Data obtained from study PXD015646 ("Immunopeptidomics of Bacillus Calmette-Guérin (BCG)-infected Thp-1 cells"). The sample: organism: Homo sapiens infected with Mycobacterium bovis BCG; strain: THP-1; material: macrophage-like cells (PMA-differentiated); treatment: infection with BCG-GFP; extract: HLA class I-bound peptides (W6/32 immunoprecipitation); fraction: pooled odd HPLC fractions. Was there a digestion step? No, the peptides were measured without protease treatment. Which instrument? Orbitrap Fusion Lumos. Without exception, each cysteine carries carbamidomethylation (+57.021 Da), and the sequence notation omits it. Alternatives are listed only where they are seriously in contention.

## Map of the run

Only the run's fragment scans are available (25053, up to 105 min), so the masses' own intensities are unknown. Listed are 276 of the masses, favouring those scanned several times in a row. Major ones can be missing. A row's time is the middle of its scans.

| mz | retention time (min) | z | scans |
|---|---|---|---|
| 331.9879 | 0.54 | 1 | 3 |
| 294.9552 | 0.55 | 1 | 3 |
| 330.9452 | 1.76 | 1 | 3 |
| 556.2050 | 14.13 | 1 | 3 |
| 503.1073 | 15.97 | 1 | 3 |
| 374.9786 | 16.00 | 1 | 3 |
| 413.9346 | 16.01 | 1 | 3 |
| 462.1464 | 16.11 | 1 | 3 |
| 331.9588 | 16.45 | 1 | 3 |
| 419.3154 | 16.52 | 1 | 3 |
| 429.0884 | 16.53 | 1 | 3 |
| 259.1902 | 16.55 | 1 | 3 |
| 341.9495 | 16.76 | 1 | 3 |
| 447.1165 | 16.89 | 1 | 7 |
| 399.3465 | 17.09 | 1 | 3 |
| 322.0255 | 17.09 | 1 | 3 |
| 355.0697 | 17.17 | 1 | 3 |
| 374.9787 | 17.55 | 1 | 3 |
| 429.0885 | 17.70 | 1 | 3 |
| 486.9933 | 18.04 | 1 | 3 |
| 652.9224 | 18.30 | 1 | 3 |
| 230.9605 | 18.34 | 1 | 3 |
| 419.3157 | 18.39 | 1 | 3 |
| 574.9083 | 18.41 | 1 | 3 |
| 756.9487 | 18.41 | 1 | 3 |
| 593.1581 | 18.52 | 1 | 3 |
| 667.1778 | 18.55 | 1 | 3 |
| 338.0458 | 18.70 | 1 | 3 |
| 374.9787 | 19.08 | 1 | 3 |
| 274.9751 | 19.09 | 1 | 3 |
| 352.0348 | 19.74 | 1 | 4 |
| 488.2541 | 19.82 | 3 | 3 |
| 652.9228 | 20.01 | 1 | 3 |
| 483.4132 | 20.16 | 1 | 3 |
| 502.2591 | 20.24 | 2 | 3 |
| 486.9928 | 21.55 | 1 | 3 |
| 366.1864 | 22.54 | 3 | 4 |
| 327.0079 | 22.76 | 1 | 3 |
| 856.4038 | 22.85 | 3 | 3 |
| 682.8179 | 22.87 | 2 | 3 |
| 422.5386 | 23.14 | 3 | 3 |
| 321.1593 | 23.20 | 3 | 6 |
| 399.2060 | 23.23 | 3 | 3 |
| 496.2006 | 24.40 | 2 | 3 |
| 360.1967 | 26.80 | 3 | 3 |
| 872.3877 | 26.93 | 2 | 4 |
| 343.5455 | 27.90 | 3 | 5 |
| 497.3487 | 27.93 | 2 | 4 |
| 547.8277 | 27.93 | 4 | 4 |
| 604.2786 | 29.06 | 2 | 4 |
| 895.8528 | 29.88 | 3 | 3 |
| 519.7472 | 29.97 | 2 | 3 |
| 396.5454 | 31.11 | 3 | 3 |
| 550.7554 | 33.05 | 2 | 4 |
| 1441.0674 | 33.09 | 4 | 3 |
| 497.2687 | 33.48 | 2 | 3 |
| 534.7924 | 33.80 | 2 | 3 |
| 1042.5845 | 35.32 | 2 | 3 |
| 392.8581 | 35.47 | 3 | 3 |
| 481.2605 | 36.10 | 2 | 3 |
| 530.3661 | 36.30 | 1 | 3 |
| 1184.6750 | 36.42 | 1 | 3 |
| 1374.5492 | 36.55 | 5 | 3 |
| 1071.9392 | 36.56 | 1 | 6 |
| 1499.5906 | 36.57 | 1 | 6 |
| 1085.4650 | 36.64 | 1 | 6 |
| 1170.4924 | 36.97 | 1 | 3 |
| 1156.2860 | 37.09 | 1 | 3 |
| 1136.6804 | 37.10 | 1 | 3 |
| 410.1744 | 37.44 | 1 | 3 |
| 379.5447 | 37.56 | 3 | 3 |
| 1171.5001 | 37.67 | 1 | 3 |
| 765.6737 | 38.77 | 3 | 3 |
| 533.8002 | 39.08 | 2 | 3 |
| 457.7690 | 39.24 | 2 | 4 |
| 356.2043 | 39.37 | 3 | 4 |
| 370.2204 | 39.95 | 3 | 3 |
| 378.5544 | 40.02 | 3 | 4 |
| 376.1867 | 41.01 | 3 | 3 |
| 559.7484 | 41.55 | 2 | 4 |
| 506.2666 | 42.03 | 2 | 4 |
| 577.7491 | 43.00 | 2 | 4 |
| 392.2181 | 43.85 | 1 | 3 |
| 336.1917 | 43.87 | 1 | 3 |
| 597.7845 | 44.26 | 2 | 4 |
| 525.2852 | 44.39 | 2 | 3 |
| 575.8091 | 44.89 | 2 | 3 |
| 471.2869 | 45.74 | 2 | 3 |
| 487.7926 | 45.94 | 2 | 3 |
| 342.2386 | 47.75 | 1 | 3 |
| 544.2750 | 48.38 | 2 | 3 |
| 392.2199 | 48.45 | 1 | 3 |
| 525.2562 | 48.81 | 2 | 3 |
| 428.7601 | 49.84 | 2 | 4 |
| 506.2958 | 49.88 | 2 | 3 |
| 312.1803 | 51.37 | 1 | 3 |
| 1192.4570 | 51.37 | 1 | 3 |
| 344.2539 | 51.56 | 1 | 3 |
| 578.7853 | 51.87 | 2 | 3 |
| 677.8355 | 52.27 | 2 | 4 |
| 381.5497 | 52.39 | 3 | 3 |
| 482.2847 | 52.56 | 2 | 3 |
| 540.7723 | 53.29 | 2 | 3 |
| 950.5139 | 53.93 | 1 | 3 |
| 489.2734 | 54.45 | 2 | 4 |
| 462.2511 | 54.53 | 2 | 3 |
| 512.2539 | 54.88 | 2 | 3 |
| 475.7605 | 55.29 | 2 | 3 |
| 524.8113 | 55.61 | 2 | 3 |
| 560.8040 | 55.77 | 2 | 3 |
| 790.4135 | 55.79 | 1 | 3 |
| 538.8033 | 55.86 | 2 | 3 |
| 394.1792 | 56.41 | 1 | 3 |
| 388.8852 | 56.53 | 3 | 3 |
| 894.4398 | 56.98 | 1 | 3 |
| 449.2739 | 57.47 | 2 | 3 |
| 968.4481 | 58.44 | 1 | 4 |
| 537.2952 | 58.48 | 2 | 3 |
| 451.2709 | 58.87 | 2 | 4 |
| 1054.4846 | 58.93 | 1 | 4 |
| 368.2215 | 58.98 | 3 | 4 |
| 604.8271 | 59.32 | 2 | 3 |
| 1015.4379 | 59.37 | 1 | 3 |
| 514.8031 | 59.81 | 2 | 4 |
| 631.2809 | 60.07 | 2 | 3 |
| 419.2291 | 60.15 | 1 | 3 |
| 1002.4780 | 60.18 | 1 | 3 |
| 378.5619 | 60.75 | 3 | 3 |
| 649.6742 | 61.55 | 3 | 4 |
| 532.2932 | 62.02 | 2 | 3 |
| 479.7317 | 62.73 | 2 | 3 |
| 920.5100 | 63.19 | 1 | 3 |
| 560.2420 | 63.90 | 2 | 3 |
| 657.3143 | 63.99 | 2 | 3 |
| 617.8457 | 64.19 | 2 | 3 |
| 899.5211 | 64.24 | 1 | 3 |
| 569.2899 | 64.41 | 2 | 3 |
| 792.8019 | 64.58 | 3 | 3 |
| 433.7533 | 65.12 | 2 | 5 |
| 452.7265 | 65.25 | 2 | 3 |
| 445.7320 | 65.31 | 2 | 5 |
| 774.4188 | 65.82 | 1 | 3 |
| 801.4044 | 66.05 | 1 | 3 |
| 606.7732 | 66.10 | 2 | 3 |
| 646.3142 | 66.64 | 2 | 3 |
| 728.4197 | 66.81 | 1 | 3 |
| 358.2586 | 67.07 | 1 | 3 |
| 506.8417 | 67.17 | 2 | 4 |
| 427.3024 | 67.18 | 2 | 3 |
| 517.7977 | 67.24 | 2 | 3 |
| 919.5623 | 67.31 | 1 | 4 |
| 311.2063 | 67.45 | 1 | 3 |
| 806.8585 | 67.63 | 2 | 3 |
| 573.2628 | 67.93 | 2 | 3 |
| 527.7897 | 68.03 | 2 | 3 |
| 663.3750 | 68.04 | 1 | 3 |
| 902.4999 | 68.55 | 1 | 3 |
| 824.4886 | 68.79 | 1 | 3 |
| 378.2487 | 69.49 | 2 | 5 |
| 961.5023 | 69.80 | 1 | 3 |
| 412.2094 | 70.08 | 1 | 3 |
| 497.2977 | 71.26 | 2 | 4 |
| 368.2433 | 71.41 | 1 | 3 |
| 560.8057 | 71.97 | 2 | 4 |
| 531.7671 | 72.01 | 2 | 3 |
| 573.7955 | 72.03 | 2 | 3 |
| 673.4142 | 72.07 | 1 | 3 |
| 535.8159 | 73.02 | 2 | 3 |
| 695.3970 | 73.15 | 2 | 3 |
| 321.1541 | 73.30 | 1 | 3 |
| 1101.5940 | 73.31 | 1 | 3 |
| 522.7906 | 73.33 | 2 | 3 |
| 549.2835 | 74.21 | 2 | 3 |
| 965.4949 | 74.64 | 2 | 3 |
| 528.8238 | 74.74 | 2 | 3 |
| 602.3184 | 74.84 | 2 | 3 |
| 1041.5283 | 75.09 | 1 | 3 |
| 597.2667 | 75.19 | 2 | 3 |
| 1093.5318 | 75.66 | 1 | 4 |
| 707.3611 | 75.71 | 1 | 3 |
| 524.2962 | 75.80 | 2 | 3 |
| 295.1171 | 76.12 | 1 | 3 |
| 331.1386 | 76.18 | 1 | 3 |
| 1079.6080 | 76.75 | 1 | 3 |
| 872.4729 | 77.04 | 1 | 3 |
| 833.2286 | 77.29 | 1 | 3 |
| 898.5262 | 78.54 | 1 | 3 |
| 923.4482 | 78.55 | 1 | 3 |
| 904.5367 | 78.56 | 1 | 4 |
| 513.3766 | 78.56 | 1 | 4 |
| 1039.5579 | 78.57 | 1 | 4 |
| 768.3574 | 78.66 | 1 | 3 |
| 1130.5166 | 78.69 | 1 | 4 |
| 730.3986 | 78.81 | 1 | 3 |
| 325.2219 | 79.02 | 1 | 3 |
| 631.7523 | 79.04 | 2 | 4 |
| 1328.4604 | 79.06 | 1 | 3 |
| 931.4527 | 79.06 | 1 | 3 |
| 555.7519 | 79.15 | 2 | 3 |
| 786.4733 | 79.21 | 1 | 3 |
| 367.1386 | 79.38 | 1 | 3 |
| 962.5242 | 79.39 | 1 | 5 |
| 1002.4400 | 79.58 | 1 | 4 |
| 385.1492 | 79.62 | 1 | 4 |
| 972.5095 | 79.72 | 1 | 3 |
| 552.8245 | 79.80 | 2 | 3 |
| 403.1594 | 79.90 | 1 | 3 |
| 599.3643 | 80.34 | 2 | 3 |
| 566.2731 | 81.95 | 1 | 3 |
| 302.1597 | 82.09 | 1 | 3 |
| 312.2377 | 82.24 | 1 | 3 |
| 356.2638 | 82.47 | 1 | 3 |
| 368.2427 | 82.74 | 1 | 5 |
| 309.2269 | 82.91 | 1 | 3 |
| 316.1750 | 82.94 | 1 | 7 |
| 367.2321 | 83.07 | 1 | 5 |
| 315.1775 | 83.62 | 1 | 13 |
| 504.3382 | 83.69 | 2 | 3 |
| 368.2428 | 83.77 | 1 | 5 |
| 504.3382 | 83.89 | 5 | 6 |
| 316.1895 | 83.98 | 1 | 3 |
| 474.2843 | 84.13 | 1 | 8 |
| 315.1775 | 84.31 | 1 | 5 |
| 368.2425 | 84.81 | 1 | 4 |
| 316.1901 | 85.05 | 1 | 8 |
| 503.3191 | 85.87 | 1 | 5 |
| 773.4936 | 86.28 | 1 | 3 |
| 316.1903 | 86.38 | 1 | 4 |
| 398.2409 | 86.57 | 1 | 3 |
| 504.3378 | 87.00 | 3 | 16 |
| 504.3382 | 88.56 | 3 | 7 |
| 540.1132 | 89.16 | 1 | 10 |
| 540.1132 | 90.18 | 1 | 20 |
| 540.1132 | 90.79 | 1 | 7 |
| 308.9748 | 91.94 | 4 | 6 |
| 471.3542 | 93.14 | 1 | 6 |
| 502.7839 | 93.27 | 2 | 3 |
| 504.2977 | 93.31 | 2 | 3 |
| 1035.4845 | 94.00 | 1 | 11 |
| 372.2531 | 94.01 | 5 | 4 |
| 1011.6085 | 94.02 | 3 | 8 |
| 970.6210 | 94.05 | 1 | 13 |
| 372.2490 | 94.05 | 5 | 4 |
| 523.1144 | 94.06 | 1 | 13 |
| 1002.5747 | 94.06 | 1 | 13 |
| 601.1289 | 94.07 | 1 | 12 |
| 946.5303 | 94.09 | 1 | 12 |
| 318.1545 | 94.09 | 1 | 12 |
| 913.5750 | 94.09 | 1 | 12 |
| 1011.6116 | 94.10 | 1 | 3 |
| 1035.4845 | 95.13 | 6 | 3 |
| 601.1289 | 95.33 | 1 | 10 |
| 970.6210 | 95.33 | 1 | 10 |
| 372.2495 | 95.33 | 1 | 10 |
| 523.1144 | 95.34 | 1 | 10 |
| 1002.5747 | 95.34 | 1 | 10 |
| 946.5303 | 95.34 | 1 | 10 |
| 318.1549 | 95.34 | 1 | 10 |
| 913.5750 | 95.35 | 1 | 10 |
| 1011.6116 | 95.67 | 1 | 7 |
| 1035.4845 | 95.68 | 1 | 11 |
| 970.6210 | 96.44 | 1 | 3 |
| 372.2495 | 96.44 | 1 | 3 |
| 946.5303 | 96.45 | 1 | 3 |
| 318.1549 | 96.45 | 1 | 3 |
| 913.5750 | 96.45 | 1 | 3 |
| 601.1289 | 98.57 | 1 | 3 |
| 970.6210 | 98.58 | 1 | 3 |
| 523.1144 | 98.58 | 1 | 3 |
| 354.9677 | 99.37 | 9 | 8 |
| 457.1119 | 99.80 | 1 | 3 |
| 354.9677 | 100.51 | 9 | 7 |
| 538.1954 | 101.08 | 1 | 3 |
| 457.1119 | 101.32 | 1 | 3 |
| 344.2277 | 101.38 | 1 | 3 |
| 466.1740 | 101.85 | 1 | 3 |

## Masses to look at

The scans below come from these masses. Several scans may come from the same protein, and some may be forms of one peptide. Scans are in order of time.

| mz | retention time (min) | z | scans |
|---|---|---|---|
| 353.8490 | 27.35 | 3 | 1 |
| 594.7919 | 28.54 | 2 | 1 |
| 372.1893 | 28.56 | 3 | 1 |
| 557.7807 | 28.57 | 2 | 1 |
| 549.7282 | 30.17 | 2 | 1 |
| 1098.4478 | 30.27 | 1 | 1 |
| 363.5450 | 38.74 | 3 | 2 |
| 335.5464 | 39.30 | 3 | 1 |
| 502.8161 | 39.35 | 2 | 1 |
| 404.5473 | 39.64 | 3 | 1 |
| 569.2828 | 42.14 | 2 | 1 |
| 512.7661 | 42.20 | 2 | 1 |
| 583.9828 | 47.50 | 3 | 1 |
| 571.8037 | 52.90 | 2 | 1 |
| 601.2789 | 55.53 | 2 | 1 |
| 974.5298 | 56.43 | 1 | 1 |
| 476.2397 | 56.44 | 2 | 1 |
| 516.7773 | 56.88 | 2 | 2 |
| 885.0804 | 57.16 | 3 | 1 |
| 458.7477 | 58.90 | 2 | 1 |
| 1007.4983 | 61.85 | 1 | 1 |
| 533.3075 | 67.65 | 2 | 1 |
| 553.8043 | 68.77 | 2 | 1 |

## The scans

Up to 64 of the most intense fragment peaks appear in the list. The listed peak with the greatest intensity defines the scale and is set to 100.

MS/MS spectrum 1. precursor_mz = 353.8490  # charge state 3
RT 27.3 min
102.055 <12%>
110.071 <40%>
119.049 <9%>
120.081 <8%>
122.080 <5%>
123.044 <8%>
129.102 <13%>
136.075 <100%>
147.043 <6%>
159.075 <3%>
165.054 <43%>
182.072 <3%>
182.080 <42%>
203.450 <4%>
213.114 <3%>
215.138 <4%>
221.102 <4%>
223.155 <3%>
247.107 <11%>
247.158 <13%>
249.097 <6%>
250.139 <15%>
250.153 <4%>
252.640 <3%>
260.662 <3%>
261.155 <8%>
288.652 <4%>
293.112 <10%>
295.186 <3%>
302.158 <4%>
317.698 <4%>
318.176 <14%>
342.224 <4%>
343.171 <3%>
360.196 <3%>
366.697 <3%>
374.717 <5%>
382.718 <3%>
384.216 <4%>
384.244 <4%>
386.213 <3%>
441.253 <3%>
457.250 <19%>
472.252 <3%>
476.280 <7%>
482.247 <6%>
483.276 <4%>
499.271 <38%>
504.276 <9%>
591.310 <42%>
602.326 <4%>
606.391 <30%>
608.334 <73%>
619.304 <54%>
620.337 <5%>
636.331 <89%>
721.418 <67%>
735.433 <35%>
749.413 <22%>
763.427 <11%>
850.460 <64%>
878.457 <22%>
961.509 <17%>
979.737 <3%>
Candidates:
1. DARRHLEY [99%]
Protein: Leucine-rich repeat-containing protein 3B (LRRC3B, Q96PB8, Homo sapiens) (or a close relative)
Marked peaks:
| m/z | ion |
|---|---|
| 182.080 | y1 |
| 343.171 | b3 |
| 499.271 | b4 |
| 250.139 | b4^2+ |
| 636.331 | b5 |
| 749.413 | b6 |
| 878.457 | b7 |
| 293.112 | y2-18 |
| 482.247 | b4-17 |
| 619.304 | b5-17 |
| 366.697 | b6-17^2+ |
| 159.075 | a2 |
| 608.334 | a5 |
| 721.418 | a6 |
| 850.460 | a7 |
| 384.244 | internal ARR |
| 102.055 | Imm-E |
| 110.071 | Imm-H |
| 136.075 | Imm-Y |

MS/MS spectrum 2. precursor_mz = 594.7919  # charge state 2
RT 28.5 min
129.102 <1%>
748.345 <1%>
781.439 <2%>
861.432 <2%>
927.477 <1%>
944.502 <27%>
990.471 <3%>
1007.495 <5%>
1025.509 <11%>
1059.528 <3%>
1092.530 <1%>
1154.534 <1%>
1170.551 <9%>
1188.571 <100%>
Candidates:
1. EDARRHLEY [90%]
Protein: Leucine-rich repeat-containing protein 3B (LRRC3B, Q96PB8, Homo sapiens) (or a close relative)
Marked peaks:
| m/z | ion |
|---|---|
| 944.502 | y7 |
| 1059.528 | y8 |
| 1007.495 | b8 |
| 927.477 | y7-17 |
| 748.345 | b6-17 |
| 861.432 | b7-17 |
| 990.471 | b8-17 |
| 1188.571 | precursor |

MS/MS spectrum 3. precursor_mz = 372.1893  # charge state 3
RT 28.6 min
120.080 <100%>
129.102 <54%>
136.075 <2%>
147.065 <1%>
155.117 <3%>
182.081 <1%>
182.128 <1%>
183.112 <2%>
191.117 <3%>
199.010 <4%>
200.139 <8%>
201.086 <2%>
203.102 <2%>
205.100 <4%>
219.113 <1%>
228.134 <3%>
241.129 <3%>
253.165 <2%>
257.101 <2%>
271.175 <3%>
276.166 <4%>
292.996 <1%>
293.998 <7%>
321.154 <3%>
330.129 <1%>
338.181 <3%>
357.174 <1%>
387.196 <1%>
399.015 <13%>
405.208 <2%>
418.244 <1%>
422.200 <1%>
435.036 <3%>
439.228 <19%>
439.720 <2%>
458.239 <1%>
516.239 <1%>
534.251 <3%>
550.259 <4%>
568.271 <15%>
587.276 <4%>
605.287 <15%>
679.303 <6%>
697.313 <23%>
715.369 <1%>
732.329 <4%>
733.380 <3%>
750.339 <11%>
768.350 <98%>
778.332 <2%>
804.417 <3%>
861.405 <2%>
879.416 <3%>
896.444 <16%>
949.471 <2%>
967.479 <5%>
Candidates:
1. FAKAEETRY [99%]
Protein: Putative RNA-binding protein 15B (RBM15B, Q8NDT2, Homo sapiens)
Marked peaks:
| m/z | ion |
|---|---|
| 182.081 | y1 |
| 338.181 | y2 |
| 439.228 | y3 |
| 568.271 | y4 |
| 697.313 | y5 |
| 768.350 | y6 |
| 896.444 | y7 |
| 967.479 | y8 |
| 219.113 | b2 |
| 418.244 | b4 |
| 321.154 | y2-17 |
| 422.200 | y3-17 |
| 550.259 | y4-18 |
| 679.303 | y5-18 |
| 750.339 | y6-18 |
| 879.416 | y7-17 |
| 439.720 | y7-18^2+ |
| 949.471 | y8-18 |
| 458.239 | b8-18^2+ |
| 191.117 | a2 |
| 200.139 | internal AK |
| 201.086 | internal AE |
| 271.175 | internal AKA |
| 330.129 | internal AEE |
| 387.196 | internal ETR |
| 516.239 | internal EETR |
| 120.080 | Imm-F |
| 136.075 | Imm-Y |

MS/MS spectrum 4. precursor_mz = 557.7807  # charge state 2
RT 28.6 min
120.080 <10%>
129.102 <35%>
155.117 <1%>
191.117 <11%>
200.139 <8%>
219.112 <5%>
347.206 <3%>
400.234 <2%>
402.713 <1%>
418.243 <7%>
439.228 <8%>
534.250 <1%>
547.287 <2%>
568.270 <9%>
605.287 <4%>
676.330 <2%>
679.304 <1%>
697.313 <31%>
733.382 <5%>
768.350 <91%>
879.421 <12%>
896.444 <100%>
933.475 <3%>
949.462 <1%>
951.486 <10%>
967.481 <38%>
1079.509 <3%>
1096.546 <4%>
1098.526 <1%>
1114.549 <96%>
Same neutral mass as scan 3, in a different charge state and at about the same time. Recurring here: that scan's b2, b4, y3, y4, y5, y6, y7 and y8.
Candidates:
1. FAKAEETRY [99%]
Protein: Putative RNA-binding protein 15B (RBM15B, Q8NDT2, Homo sapiens)
Marked peaks:
| m/z | ion |
|---|---|
| 439.228 | y3 |
| 568.270 | y4 |
| 697.313 | y5 |
| 768.350 | y6 |
| 896.444 | y7 |
| 967.481 | y8 |
| 219.112 | b2 |
| 347.206 | b3 |
| 418.243 | b4 |
| 547.287 | b5 |
| 676.330 | b6 |
| 933.475 | b8 |
| 679.304 | y5-18 |
| 879.421 | y7-17 |
| 949.462 | y8-18 |
| 400.234 | b4-18 |
| 191.117 | a2 |
| 1114.549 | precursor |
| 200.139 | internal AK |
| 120.080 | Imm-F |

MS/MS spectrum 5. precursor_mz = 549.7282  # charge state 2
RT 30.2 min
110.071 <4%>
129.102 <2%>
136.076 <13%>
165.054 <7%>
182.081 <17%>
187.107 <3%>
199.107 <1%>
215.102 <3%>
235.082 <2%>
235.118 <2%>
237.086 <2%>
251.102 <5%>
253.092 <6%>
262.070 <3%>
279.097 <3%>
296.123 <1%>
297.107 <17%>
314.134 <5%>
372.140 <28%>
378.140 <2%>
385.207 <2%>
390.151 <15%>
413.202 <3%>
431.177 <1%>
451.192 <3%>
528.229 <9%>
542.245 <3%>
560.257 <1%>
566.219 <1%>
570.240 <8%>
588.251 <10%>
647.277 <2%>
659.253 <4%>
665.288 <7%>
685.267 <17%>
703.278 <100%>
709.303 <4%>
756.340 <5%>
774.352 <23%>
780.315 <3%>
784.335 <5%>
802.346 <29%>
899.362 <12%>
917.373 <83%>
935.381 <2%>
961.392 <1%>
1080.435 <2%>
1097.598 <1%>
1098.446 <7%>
Candidates:
1. HDHPTDVDY [99%]
Protein: Pescadillo homolog (PES1, O00541, Homo sapiens)
Marked peaks:
| m/z | ion |
|---|---|
| 182.081 | y1 |
| 297.107 | y2 |
| 709.303 | y6 |
| 961.392 | y8 |
| 253.092 | b2 |
| 390.151 | b3 |
| 588.251 | b5 |
| 703.278 | b6 |
| 802.346 | b7 |
| 917.373 | b8 |
| 279.097 | y2-18 |
| 235.082 | b2-18 |
| 372.140 | b3-18 |
| 570.240 | b5-18 |
| 685.267 | b6-18 |
| 784.335 | b7-18 |
| 899.362 | b8-18 |
| 560.257 | a5 |
| 774.352 | a7 |
| 1098.446 | precursor |
| 187.107 | internal DV-28 |
| 199.107 | internal PT |
| 215.102 | internal DV |
| 235.118 | internal HP |
| 296.123 | internal PTD-18 |
| 314.134 | internal PTD |
| 413.202 | internal PTDV |
| 431.177 | internal TDVD |
| 451.192 | internal DHPT |
| 528.229 | internal PTDVD |
| 110.071 | Imm-H |
| 136.076 | Imm-Y |

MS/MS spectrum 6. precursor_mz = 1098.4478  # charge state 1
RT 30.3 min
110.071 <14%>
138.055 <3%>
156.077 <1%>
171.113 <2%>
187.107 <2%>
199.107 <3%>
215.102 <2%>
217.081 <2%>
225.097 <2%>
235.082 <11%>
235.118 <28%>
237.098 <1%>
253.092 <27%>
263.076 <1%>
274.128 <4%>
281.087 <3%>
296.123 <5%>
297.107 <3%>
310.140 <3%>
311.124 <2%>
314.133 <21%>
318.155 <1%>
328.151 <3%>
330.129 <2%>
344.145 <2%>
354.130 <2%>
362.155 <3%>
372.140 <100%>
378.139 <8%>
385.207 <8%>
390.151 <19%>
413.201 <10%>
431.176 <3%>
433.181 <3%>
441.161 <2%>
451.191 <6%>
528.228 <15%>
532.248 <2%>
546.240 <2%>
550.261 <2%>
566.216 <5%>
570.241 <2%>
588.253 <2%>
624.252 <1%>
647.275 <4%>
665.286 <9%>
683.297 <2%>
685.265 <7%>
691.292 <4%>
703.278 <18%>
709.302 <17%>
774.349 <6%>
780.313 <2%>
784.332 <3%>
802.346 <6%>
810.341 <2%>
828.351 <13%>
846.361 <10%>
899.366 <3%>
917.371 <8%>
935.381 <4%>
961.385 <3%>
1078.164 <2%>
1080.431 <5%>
The same neutral mass as scan 5, at another charge and at about the same time. Shared peaks include scan 5's b3, b5, b6, b7, b8, y2, y6 and y8.
Candidates:
1. HDHPTDVDY [99%]
Protein: Pescadillo homolog (PES1, O00541, Homo sapiens)
Marked peaks:
| m/z | ion |
|---|---|
| 297.107 | y2 |
| 709.302 | y6 |
| 846.361 | y7 |
| 961.385 | y8 |
| 253.092 | b2 |
| 390.151 | b3 |
| 588.253 | b5 |
| 703.278 | b6 |
| 802.346 | b7 |
| 917.371 | b8 |
| 691.292 | y6-18 |
| 828.351 | y7-18 |
| 570.241 | b5-18 |
| 685.265 | b6-18 |
| 784.332 | b7-18 |
| 899.366 | b8-18 |
| 225.097 | a2 |
| 362.155 | a3 |
| 774.349 | a7 |
| 1080.431 | precursor-18 |
| 296.123 | internal PTD-18 |
| 314.133 | internal PTD |
| 330.129 | internal DVD |
| 413.201 | internal PTDV |
| 431.176 | internal TDVD |
| 451.191 | internal DHPT |
| 528.228 | internal PTDVD |
| 110.071 | Imm-H |

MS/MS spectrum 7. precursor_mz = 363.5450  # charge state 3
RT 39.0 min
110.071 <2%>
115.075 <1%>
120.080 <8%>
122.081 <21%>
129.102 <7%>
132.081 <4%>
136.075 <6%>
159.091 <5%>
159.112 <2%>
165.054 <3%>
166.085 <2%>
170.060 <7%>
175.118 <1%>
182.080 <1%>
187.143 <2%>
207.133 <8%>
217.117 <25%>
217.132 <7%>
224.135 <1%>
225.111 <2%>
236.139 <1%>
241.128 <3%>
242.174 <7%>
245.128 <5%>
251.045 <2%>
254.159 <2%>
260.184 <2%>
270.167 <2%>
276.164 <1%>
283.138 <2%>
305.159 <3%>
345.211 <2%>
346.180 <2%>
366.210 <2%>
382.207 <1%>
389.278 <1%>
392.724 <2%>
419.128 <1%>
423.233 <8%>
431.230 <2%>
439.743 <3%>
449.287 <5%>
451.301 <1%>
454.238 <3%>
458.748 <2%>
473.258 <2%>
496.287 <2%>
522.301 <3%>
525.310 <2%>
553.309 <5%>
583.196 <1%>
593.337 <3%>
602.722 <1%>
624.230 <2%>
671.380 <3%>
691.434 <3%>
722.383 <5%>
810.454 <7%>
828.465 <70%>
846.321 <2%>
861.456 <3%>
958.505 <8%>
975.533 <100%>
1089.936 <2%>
Candidates:
1. LPREAVTRF [99%]
Protein: Nucleolar protein 4 (NOL4, O94818, Homo sapiens)
Marked peaks:
| m/z | ion |
|---|---|
| 166.085 | y1 |
| 423.233 | y3 |
| 522.301 | y4 |
| 593.337 | y5 |
| 722.383 | y6 |
| 439.743 | y7^2+ |
| 975.533 | y8 |
| 496.287 | b4 |
| 305.159 | y2-17 |
| 861.456 | y7-17 |
| 431.230 | y7-17^2+ |
| 958.505 | y8-17 |
| 175.118 | b3-18^2+ |
| 454.238 | internal PREA |
| 553.309 | internal PREAV |
| 120.080 | Imm-F |

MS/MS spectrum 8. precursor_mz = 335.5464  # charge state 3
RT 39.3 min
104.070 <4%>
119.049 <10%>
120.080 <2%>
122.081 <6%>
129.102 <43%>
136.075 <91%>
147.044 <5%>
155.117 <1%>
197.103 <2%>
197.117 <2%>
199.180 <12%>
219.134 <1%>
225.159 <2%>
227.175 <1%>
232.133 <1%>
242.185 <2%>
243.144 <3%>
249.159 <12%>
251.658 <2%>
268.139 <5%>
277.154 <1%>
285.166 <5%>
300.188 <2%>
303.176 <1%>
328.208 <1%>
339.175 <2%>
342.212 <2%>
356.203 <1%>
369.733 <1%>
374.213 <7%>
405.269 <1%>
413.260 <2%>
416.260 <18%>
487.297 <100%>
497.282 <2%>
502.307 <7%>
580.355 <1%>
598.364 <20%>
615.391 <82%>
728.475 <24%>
Candidates:
1. LYILKAGRA [80%]
2. YILKAGRAL [10%]
Marked peaks, assuming the first:
| m/z | ion |
|---|---|
| 303.176 | y3 |
| 374.213 | y4 |
| 502.307 | y5 |
| 251.658 | y5^2+ |
| 615.391 | y6 |
| 728.475 | y7 |
| 277.154 | b2 |
| 285.166 | y3-18 |
| 356.203 | y4-18 |
| 243.144 | y5-17^2+ |
| 598.364 | y6-17 |
| 249.159 | a2 |
| 199.180 | internal IL-28 |
| 227.175 | internal IL |
| 242.185 | internal LK |
| 413.260 | internal KAGR |
| 136.075 | Imm-Y |

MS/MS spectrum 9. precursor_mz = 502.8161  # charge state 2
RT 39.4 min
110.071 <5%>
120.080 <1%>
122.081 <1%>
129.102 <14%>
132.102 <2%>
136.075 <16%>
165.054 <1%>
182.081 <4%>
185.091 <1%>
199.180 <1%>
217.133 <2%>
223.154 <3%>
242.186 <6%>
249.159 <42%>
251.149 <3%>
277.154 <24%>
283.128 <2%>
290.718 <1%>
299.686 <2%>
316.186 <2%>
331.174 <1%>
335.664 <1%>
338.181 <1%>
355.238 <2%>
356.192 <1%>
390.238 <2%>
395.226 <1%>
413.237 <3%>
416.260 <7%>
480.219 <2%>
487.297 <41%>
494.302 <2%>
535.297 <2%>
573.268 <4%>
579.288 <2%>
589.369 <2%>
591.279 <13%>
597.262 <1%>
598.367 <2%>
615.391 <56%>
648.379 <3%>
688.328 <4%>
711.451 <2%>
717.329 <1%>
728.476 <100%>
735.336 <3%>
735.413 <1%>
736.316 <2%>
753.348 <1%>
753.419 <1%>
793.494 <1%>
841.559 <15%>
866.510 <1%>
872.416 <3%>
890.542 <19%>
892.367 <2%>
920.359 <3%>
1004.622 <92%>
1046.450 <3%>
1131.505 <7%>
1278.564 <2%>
Candidates:
1. YILKAGRAL [99%]
Protein: E3 ubiquitin-protein ligase HERC2 (HERC2, O95714, Homo sapiens) (or a close relative)
Marked peaks:
| m/z | ion |
|---|---|
| 132.102 | y1 |
| 416.260 | y4 |
| 487.297 | y5 |
| 615.391 | y6 |
| 728.476 | y7 |
| 841.559 | y8 |
| 277.154 | b2 |
| 390.238 | b3 |
| 589.369 | b5 |
| 598.367 | y6-17 |
| 299.686 | y6-17^2+ |
| 711.451 | y7-17 |
| 249.159 | a2 |
| 494.302 | precursor-17^2+ |
| 1004.622 | precursor |
| 242.186 | internal LK |
| 136.075 | Imm-Y |

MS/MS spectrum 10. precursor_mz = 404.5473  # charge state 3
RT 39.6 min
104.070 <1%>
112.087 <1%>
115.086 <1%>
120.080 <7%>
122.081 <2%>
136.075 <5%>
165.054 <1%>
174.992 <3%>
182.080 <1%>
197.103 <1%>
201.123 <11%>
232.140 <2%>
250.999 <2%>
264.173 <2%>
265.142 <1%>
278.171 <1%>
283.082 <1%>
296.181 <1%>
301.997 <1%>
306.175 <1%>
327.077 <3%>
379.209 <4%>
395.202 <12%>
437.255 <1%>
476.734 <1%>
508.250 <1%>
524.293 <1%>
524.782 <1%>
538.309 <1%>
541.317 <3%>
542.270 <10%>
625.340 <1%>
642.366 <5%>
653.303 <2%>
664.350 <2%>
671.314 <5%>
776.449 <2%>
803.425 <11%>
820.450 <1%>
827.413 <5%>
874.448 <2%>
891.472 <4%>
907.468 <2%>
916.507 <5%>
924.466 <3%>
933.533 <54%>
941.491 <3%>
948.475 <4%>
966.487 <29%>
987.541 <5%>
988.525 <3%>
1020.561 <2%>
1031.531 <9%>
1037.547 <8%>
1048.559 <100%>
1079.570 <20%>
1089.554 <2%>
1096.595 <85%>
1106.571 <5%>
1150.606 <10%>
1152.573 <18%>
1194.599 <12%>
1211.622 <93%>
Candidates:
1. DLRREFGRY [99%]
Protein: Serine/arginine-rich splicing factor 10 (SRSF10, O75494, Homo sapiens) (or a close relative)
Marked peaks:
| m/z | ion |
|---|---|
| 182.080 | y1 |
| 395.202 | y3 |
| 542.270 | y4 |
| 671.314 | y5 |
| 827.413 | y6 |
| 1096.595 | y8 |
| 541.317 | b4 |
| 874.448 | b7 |
| 653.303 | y5-18 |
| 966.487 | y7-17 |
| 1079.570 | y8-17 |
| 524.293 | b4-17 |
| 201.123 | a2 |
| 1211.622 | precursor |
| 112.087 | Imm-R-17 |
| 120.080 | Imm-F |
| 136.075 | Imm-Y |

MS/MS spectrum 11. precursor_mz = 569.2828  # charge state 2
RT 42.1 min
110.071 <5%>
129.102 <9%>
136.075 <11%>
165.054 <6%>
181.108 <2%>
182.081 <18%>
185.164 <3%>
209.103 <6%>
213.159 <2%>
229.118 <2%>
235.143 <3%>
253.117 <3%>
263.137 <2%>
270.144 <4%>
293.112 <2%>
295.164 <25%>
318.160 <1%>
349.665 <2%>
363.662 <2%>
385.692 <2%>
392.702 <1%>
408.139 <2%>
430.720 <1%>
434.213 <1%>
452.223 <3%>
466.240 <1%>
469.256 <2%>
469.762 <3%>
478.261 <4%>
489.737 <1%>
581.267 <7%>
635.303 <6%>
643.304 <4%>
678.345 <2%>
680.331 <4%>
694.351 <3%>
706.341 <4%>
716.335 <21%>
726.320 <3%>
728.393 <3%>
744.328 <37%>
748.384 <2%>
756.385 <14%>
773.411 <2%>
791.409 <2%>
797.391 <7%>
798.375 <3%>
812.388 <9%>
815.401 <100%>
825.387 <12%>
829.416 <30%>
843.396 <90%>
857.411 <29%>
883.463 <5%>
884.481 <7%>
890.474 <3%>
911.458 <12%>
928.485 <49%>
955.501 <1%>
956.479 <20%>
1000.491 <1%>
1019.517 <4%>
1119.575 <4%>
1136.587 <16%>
Candidates:
1. HAKDEYVLY [99%]
Protein: Junctional adhesion molecule-like (JAML, Q86YT9, Homo sapiens)
Marked peaks:
| m/z | ion |
|---|---|
| 182.081 | y1 |
| 295.164 | y2 |
| 1000.491 | y8 |
| 209.103 | b2 |
| 452.223 | b4 |
| 581.267 | b5 |
| 744.328 | b6 |
| 843.396 | b7 |
| 956.479 | b8 |
| 434.213 | b4-18 |
| 726.320 | b6-18 |
| 363.662 | b6-18^2+ |
| 825.387 | b7-18 |
| 181.108 | a2 |
| 716.335 | a6 |
| 815.401 | a7 |
| 928.485 | a8 |
| 408.139 | internal DEY |
| 110.071 | Imm-H |
| 136.075 | Imm-Y |

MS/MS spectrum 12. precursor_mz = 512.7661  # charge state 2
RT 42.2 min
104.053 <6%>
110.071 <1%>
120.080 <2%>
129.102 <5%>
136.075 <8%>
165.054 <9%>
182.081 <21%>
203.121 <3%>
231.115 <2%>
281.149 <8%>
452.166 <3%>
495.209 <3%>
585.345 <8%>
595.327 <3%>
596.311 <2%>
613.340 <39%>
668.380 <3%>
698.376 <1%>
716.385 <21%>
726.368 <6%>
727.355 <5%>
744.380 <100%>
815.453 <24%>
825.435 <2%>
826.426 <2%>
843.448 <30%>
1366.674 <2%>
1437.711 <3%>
Candidates:
1. QARASVMVY [99%]
Protein: Ena/VASP-like protein (EVL, Q9UI08, Homo sapiens)
Marked peaks:
| m/z | ion |
|---|---|
| 182.081 | y1 |
| 281.149 | y2 |
| 613.340 | b6 |
| 744.380 | b7 |
| 843.448 | b8 |
| 595.327 | b6-18 |
| 596.311 | b6-17 |
| 726.368 | b7-18 |
| 727.355 | b7-17 |
| 826.426 | b8-17 |
| 585.345 | a6 |
| 716.385 | a7 |
| 815.453 | a8 |
| 203.121 | internal VM-28 |
| 231.115 | internal VM |
| 104.053 | Imm-M |
| 136.075 | Imm-Y |

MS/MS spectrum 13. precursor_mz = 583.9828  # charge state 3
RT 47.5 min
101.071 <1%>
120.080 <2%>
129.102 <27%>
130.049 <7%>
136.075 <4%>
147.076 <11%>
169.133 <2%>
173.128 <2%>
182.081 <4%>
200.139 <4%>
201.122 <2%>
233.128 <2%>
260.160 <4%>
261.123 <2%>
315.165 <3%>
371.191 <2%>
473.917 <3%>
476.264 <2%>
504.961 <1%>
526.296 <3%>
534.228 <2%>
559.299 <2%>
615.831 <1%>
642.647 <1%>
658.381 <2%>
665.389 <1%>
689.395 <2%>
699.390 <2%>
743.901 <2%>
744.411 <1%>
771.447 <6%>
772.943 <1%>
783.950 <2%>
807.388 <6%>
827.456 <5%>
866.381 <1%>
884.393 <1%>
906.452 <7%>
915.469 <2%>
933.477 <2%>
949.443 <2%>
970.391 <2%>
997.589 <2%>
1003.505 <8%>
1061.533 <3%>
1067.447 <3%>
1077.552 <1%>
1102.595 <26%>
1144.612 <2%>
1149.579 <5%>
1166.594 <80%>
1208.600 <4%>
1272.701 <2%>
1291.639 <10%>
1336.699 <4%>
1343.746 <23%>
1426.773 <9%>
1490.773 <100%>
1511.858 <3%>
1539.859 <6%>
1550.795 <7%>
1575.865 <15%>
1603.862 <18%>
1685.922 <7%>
Candidates:
1. AKDVKFGADARALM[+15.9949]LQ [99%]
Protein: 60 kDa heat shock protein, mitochondrial (HSPD1, P10809, Homo sapiens)
Marked peaks:
| m/z | ion |
|---|---|
| 147.076 | y1 |
| 260.160 | y2 |
| 933.477 | y8 |
| 1061.533 | y10 |
| 1208.600 | y11 |
| 1336.699 | y12 |
| 1550.795 | y14 |
| 200.139 | b2 |
| 315.165 | b3 |
| 689.395 | b6 |
| 615.831 | b12^2+ |
| 1343.746 | b13 |
| 1490.773 | b14 |
| 1603.862 | b15 |
| 130.049 | y1-17 |
| 1144.612 | y11-64 |
| 1272.701 | y12-64 |
| 1426.773 | b14-64 |
| 1539.859 | b15-64 |
| 1575.865 | a15 |
| 261.123 | internal LM[+15.9949] |
| 101.071 | Imm-Q |
| 120.080 | Imm-F |

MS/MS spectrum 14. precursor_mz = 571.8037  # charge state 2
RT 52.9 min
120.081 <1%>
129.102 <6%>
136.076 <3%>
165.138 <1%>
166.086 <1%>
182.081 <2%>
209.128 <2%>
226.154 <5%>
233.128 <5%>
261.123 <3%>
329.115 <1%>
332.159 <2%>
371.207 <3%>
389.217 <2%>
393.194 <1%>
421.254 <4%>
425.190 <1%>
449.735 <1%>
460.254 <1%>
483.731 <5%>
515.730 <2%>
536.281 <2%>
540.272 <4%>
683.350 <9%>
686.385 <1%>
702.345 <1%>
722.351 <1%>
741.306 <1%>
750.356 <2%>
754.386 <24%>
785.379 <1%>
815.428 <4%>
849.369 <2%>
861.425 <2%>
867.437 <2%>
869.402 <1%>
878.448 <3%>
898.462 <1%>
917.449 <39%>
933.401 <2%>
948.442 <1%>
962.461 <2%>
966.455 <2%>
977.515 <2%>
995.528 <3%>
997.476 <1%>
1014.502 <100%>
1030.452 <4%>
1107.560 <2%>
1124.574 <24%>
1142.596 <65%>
Candidates:
1. KPYAFDRVF [99%]
Protein: Kinesin-1 heavy chain (KIF5B, P33176, Homo sapiens)
Marked peaks:
| m/z | ion |
|---|---|
| 166.086 | y1 |
| 421.254 | y3 |
| 536.281 | y4 |
| 683.350 | y5 |
| 754.386 | y6 |
| 917.449 | y7 |
| 1014.502 | y8 |
| 226.154 | b2 |
| 389.217 | b3 |
| 460.254 | b4 |
| 722.351 | b6 |
| 878.448 | b7 |
| 977.515 | b8 |
| 997.476 | y8-17 |
| 209.128 | b2-17 |
| 371.207 | b3-18 |
| 861.425 | b7-17 |
| 1142.596 | precursor |
| 233.128 | internal PY-28 |
| 261.123 | internal PY |
| 332.159 | internal PYA |
| 750.356 | internal PYAFDR |
| 120.081 | Imm-F |
| 136.076 | Imm-Y |

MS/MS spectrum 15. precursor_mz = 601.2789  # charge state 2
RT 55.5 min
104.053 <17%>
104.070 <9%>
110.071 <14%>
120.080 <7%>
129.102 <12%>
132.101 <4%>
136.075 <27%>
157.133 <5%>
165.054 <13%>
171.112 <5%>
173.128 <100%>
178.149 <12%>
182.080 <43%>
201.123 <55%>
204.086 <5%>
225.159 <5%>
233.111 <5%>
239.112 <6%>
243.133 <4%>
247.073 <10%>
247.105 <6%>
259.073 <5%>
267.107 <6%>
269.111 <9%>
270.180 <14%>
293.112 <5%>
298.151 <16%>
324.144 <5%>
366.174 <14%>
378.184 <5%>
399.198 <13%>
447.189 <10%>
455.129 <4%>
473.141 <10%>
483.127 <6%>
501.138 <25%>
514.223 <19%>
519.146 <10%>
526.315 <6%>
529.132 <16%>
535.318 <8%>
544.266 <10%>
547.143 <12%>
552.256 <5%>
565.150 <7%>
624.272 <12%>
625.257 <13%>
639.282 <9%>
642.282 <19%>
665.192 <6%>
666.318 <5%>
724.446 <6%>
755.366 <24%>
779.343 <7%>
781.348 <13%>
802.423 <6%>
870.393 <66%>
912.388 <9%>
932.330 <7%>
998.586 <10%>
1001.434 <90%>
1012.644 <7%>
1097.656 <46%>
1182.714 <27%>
Candidates:
1. SLMDLQDTHAA [99%]
Protein: Ras GTPase-activating protein nGAP (RASAL2, Q9UJF2, Homo sapiens)
Marked peaks:
| m/z | ion |
|---|---|
| 298.151 | y3 |
| 399.198 | y4 |
| 514.223 | y5 |
| 642.282 | y6 |
| 755.366 | y7 |
| 378.184 | y7^2+ |
| 870.393 | y8 |
| 1001.434 | y9 |
| 201.123 | b2 |
| 447.189 | b4 |
| 624.272 | y6-18 |
| 625.257 | y6-17 |
| 173.128 | a2 |
| 239.112 | internal TH |
| 247.073 | internal MD |
| 104.053 | Imm-M |
| 110.071 | Imm-H |

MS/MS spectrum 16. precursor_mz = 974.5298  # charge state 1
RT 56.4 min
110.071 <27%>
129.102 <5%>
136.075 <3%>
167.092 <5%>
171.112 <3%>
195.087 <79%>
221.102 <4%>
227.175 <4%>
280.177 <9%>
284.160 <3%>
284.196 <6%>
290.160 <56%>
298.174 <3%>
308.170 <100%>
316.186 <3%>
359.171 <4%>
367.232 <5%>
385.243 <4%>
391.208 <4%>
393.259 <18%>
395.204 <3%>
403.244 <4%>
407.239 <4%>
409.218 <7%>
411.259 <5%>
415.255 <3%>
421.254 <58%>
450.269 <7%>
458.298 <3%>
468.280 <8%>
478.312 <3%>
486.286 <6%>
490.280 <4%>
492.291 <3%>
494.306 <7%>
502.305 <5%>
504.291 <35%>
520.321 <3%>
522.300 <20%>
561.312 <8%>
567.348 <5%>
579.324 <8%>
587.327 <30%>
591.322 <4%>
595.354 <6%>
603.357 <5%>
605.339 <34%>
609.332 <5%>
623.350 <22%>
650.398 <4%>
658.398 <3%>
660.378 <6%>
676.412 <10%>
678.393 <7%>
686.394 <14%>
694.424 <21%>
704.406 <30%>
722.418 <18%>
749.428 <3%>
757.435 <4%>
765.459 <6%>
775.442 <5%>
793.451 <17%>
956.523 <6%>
Candidates:
1. HGLLTTVAY [99%]
Protein: Glycerol kinase 3 (GK3, Q14409, Homo sapiens) (or a close relative)
Marked peaks:
| m/z | ion |
|---|---|
| 195.087 | b2 |
| 308.170 | b3 |
| 421.254 | b4 |
| 522.300 | b5 |
| 623.350 | b6 |
| 722.418 | b7 |
| 793.451 | b8 |
| 403.244 | b4-18 |
| 504.291 | b5-18 |
| 605.339 | b6-18 |
| 704.406 | b7-18 |
| 775.442 | b8-18 |
| 167.092 | a2 |
| 280.177 | a3 |
| 393.259 | a4 |
| 494.306 | a5 |
| 595.354 | a6 |
| 694.424 | a7 |
| 765.459 | a8 |
| 956.523 | precursor-18 |
| 171.112 | internal GL |
| 227.175 | internal LL |
| 284.196 | internal GLL |
| 298.174 | internal LTT-18 |
| 316.186 | internal LTT |
| 385.243 | internal GLLT |
| 415.255 | internal LTTV |
| 110.071 | Imm-H |
| 136.075 | Imm-Y |

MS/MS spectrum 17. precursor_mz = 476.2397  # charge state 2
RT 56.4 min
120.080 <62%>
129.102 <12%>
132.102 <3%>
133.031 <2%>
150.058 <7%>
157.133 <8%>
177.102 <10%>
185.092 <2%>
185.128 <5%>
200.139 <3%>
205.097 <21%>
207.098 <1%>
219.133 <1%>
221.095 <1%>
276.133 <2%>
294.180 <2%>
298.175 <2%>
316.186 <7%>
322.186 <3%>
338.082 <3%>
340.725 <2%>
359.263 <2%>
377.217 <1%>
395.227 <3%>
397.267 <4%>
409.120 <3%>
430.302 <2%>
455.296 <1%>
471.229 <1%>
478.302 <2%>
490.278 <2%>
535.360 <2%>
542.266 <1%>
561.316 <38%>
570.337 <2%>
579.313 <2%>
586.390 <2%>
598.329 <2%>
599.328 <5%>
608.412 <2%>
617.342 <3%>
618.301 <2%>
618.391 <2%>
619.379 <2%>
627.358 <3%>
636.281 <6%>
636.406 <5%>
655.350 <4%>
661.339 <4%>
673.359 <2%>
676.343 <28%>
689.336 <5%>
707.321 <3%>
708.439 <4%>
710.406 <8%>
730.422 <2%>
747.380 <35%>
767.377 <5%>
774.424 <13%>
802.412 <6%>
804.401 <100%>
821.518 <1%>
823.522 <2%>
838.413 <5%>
Candidates:
1. FGADARALM [99%]
Protein: 60 kDa heat shock protein, mitochondrial (HSPD1, P10809, Homo sapiens)
Marked peaks:
| m/z | ion |
|---|---|
| 150.058 | y1 |
| 490.278 | y4 |
| 561.316 | y5 |
| 676.343 | y6 |
| 747.380 | y7 |
| 804.401 | y8 |
| 205.097 | b2 |
| 276.133 | b3 |
| 618.301 | b6 |
| 689.336 | b7 |
| 802.412 | b8 |
| 177.102 | a2 |
| 661.339 | a7 |
| 774.424 | a8 |
| 157.133 | internal AL-28 |
| 185.128 | internal AL |
| 120.080 | Imm-F |

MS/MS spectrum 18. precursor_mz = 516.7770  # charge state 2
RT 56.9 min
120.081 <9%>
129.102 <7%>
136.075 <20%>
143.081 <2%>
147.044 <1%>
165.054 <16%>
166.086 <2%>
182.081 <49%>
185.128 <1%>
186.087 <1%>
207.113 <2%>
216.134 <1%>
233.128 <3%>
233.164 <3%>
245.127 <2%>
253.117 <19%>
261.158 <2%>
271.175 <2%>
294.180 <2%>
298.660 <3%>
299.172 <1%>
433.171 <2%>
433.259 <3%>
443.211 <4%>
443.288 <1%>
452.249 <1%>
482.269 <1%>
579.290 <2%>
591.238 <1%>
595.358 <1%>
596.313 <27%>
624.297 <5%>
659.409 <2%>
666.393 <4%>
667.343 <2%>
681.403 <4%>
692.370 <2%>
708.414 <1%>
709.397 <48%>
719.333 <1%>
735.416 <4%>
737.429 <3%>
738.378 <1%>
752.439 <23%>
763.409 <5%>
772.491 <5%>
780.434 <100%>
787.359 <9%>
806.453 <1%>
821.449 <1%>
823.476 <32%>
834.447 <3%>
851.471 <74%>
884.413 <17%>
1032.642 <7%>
Candidates:
1. NPRLDLAAY [99%]
Protein: Nuclear pore membrane glycoprotein 210 (NUP210, Q8TEM1, Homo sapiens)
Marked peaks:
| m/z | ion |
|---|---|
| 182.081 | y1 |
| 253.117 | y2 |
| 821.449 | y7 |
| 596.313 | b5 |
| 298.660 | b5^2+ |
| 709.397 | b6 |
| 780.434 | b7 |
| 851.471 | b8 |
| 579.290 | b5-17 |
| 692.370 | b6-17 |
| 763.409 | b7-17 |
| 834.447 | b8-17 |
| 681.403 | a6 |
| 752.439 | a7 |
| 823.476 | a8 |
| 143.081 | internal AA |
| 185.128 | internal LA |
| 482.269 | internal PRLD |
| 595.358 | internal PRLDL |
| 666.393 | internal PRLDLA |
| 136.075 | Imm-Y |

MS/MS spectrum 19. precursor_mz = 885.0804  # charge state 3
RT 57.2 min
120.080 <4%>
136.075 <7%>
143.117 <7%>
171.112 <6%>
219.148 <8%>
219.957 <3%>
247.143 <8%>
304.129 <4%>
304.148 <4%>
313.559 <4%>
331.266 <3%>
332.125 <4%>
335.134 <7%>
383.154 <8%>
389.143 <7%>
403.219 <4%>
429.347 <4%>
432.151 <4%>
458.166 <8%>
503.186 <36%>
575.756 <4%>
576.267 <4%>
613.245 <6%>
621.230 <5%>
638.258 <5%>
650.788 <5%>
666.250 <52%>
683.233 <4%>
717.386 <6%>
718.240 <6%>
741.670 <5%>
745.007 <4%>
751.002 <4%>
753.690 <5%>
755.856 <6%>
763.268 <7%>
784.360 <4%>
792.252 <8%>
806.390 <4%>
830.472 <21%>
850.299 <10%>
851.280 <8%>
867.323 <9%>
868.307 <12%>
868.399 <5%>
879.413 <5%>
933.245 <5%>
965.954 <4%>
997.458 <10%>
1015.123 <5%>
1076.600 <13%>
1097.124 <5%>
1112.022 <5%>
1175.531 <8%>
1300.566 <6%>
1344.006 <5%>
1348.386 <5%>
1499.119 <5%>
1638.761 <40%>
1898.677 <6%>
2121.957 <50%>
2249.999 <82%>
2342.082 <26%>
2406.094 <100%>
Candidates:
1. [+42.0106]-M[+15.9949]YHSLSETRHPLQPEEQEVGID [90%]
Protein: TBC1 domain family member 5 (TBC1D5, Q92609, Homo sapiens)
Marked peaks:
| m/z | ion |
|---|---|
| 304.148 | y3 |
| 403.219 | y4 |
| 1300.566 | b10 |
| 650.788 | b10^2+ |
| 755.856 | b12^2+ |
| 1638.761 | b13 |
| 997.458 | b16^2+ |
| 2121.957 | b17 |
| 1175.531 | b19^2+ |
| 613.245 | internal PEEQE |
| 136.075 | Imm-Y |

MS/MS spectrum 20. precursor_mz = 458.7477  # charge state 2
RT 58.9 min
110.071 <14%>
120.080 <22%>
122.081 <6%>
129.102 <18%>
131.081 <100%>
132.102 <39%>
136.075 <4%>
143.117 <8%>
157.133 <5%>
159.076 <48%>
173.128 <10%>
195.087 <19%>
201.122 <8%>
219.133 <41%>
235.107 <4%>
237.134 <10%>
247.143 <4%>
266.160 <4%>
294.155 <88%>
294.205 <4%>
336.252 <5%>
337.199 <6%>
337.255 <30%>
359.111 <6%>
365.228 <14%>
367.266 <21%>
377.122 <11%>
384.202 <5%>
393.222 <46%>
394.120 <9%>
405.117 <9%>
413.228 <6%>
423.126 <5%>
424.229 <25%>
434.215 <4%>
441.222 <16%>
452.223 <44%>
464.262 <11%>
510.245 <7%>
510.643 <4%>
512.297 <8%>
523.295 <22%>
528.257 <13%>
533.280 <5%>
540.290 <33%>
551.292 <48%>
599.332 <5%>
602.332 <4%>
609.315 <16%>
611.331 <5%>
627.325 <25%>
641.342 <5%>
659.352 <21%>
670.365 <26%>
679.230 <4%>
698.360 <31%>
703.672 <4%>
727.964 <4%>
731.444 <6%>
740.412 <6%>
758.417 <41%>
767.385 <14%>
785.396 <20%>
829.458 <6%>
Candidates:
1. SAVGHVFSL [99%]
Protein: Protein virilizer homolog (VIRMA, Q69YN4, Homo sapiens)
Marked peaks:
| m/z | ion |
|---|---|
| 132.102 | y1 |
| 219.133 | y2 |
| 602.332 | y5 |
| 659.352 | y6 |
| 758.417 | y7 |
| 829.458 | y8 |
| 159.076 | b2 |
| 452.223 | b5 |
| 551.292 | b6 |
| 698.360 | b7 |
| 785.396 | b8 |
| 201.122 | y2-18 |
| 641.342 | y6-18 |
| 740.412 | y7-18 |
| 434.215 | b5-18 |
| 533.280 | b6-18 |
| 767.385 | b8-18 |
| 131.081 | a2 |
| 424.229 | a5 |
| 523.295 | a6 |
| 670.365 | a7 |
| 195.087 | internal GH |
| 235.107 | internal FS |
| 237.134 | internal HV |
| 247.143 | internal VF |
| 294.155 | internal VGH |
| 384.202 | internal HVF |
| 393.222 | internal VGHV |
| 441.222 | internal GHVF |
| 110.071 | Imm-H |
| 120.080 | Imm-F |

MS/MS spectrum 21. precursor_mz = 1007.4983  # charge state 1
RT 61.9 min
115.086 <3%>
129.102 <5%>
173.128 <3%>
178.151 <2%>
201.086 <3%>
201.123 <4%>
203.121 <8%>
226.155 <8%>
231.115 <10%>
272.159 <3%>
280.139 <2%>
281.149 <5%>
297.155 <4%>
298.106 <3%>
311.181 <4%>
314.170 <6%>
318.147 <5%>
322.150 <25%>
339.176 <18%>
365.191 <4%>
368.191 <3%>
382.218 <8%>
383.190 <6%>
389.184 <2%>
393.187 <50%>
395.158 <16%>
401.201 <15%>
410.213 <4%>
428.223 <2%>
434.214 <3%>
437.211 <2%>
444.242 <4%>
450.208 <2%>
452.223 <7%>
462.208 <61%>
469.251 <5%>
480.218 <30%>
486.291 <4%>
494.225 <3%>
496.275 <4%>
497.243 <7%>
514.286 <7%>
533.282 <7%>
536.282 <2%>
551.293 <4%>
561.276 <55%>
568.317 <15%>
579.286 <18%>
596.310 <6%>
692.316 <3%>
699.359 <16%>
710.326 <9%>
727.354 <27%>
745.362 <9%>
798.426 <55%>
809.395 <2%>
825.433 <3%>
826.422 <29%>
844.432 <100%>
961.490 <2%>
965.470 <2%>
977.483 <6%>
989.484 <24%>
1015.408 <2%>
Compared with scan 12, this peptide measures about 17.03 Da lighter. Recurring here: scan 12's y2. Moved by the same mass: scan 12's b6 to 596.310, b7 to 727.354, b8 to 826.422.
Candidates:
1. [-17.0265]-QARASVMVY [99%]
Protein: Ena/VASP-like protein (EVL, Q9UI08, Homo sapiens)
Marked peaks:
| m/z | ion |
|---|---|
| 281.149 | y2 |
| 825.433 | y7 |
| 339.176 | b3 |
| 410.213 | b4 |
| 497.243 | b5 |
| 596.310 | b6 |
| 727.354 | b7 |
| 826.422 | b8 |
| 393.187 | b4-17 |
| 480.218 | b5-17 |
| 579.286 | b6-17 |
| 710.326 | b7-17 |
| 809.395 | b8-17 |
| 311.181 | a3 |
| 382.218 | a4 |
| 469.251 | a5 |
| 568.317 | a6 |
| 699.359 | a7 |
| 798.426 | a8 |
| 989.484 | precursor-18 |
| 318.147 | internal SVM |
| 389.184 | internal ASVM |

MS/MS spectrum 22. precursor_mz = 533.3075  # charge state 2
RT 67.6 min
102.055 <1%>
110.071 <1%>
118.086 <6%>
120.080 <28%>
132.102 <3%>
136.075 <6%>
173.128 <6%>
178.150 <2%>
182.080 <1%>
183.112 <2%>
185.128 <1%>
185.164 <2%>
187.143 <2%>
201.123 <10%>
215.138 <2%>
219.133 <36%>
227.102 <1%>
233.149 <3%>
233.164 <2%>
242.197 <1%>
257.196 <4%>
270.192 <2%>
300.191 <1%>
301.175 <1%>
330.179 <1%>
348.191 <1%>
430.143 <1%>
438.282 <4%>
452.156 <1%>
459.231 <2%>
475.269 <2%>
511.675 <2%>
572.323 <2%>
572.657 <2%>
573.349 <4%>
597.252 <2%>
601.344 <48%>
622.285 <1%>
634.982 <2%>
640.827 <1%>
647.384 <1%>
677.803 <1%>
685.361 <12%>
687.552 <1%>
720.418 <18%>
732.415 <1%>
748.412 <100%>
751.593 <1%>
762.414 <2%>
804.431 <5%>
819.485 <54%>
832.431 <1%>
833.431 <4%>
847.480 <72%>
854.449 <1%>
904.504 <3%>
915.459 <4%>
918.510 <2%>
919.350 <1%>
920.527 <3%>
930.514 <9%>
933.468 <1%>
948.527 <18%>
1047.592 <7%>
Candidates:
1. RIPAYFVTV [99%]
Protein: Valine--tRNA ligase (VARS1, P26640, Homo sapiens)
Marked peaks:
| m/z | ion |
|---|---|
| 118.086 | y1 |
| 219.133 | y2 |
| 270.192 | b2 |
| 438.282 | b4 |
| 601.344 | b5 |
| 301.175 | b5^2+ |
| 748.412 | b6 |
| 847.480 | b7 |
| 948.527 | b8 |
| 201.123 | y2-18 |
| 300.191 | y3-18 |
| 930.514 | b8-18 |
| 242.197 | a2 |
| 573.349 | a5 |
| 720.418 | a6 |
| 819.485 | a7 |
| 920.527 | a8 |
| 330.179 | internal FVT-18 |
| 348.191 | internal FVT |
| 120.080 | Imm-F |
| 136.075 | Imm-Y |

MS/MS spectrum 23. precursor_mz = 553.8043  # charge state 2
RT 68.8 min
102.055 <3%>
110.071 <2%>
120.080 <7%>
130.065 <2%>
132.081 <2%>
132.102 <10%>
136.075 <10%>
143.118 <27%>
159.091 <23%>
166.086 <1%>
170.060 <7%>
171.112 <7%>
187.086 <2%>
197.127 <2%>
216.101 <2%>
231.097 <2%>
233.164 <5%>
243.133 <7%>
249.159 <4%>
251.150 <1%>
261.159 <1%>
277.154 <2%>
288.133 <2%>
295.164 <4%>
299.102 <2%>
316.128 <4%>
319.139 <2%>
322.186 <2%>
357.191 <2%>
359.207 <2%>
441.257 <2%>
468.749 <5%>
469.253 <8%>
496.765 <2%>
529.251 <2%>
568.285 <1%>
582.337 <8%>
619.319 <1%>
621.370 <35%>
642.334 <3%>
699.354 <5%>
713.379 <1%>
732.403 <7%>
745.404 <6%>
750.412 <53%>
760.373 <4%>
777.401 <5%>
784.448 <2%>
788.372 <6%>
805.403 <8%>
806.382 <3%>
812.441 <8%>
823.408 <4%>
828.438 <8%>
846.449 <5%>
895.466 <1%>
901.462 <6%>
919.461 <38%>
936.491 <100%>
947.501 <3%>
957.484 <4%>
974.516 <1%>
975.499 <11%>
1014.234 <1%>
Candidates:
1. AVWEGRIYI [99%]
Protein: Kelch-like protein 36 (KLHL36, Q8N4N3, Homo sapiens)
Marked peaks:
| m/z | ion |
|---|---|
| 132.102 | y1 |
| 295.164 | y2 |
| 621.370 | y5 |
| 750.412 | y6 |
| 936.491 | y7 |
| 468.749 | y7^2+ |
| 171.112 | b2 |
| 357.191 | b3 |
| 699.354 | b6 |
| 812.441 | b7 |
| 975.499 | b8 |
| 277.154 | y2-18 |
| 732.403 | y6-18 |
| 919.461 | y7-17 |
| 957.484 | b8-18 |
| 143.118 | a2 |
| 784.448 | a7 |
| 947.501 | a8 |
| 288.133 | internal WE-28 |
| 316.128 | internal WE |
| 529.251 | internal WEGR |
| 102.055 | Imm-E |
| 136.075 | Imm-Y |
| 159.091 | Imm-W |

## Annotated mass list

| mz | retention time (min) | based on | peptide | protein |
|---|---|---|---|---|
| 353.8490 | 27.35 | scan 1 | DARRHLEY | LRRC3B (or a close relative) |
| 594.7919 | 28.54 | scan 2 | EDARRHLEY | LRRC3B (or a close relative) |
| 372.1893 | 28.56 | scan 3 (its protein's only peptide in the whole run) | FAKAEETRY | RBM15B (rests on one peptide) |
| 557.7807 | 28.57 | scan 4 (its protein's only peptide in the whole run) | FAKAEETRY | RBM15B (rests on one peptide) |
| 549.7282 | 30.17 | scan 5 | HDHPTDVDY | PES1 |
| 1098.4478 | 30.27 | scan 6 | HDHPTDVDY | PES1 |
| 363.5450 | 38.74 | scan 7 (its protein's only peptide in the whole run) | LPREAVTRF | NOL4 (rests on one peptide) |
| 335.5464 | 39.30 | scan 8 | LYILKAGRA (uncertain) | - |
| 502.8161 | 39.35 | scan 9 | YILKAGRAL | HERC2 (or a close relative) |
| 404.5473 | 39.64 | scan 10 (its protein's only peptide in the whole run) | DLRREFGRY | SRSF10 (or a close relative) (rests on one peptide) |
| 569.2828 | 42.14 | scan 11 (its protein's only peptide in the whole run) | HAKDEYVLY | JAML (rests on one peptide) |
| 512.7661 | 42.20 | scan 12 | QARASVMVY | EVL |
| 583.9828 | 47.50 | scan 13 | AKDVKFGADARALM[+15.9949]LQ | HSPD1 |
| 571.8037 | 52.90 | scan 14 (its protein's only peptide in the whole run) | KPYAFDRVF | KIF5B (rests on one peptide) |
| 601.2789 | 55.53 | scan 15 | SLMDLQDTHAA | RASAL2 |
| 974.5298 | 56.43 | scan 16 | HGLLTTVAY | GK3 (or a close relative) |
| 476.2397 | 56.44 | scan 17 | FGADARALM | HSPD1 |
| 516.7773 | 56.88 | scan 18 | NPRLDLAAY | NUP210 |
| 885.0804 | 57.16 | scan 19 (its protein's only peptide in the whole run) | [+42.0106]-M[+15.9949]YHSLSETRHPLQPEEQEVGID | TBC1D5 (rests on one peptide) |
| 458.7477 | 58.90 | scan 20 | SAVGHVFSL | VIRMA |
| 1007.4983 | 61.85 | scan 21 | [-17.0265]-QARASVMVY | EVL |
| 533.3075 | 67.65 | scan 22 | RIPAYFVTV | VARS1 |
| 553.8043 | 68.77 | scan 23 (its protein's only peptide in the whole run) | AVWEGRIYI | KLHL36 (rests on one peptide) |

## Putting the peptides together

- Scans 1 and 2: 2 peptides of Leucine-rich repeat-containing protein 3B (LRRC3B, Q96PB8, Homo sapiens). These scans cover residues 230-238 of its 259 residues. Each could also come from a close relative.
- Scans 13 and 17: 2 peptides of 60 kDa heat shock protein, mitochondrial (HSPD1, P10809, Homo sapiens). These scans cover residues 27-42 of its 573 residues.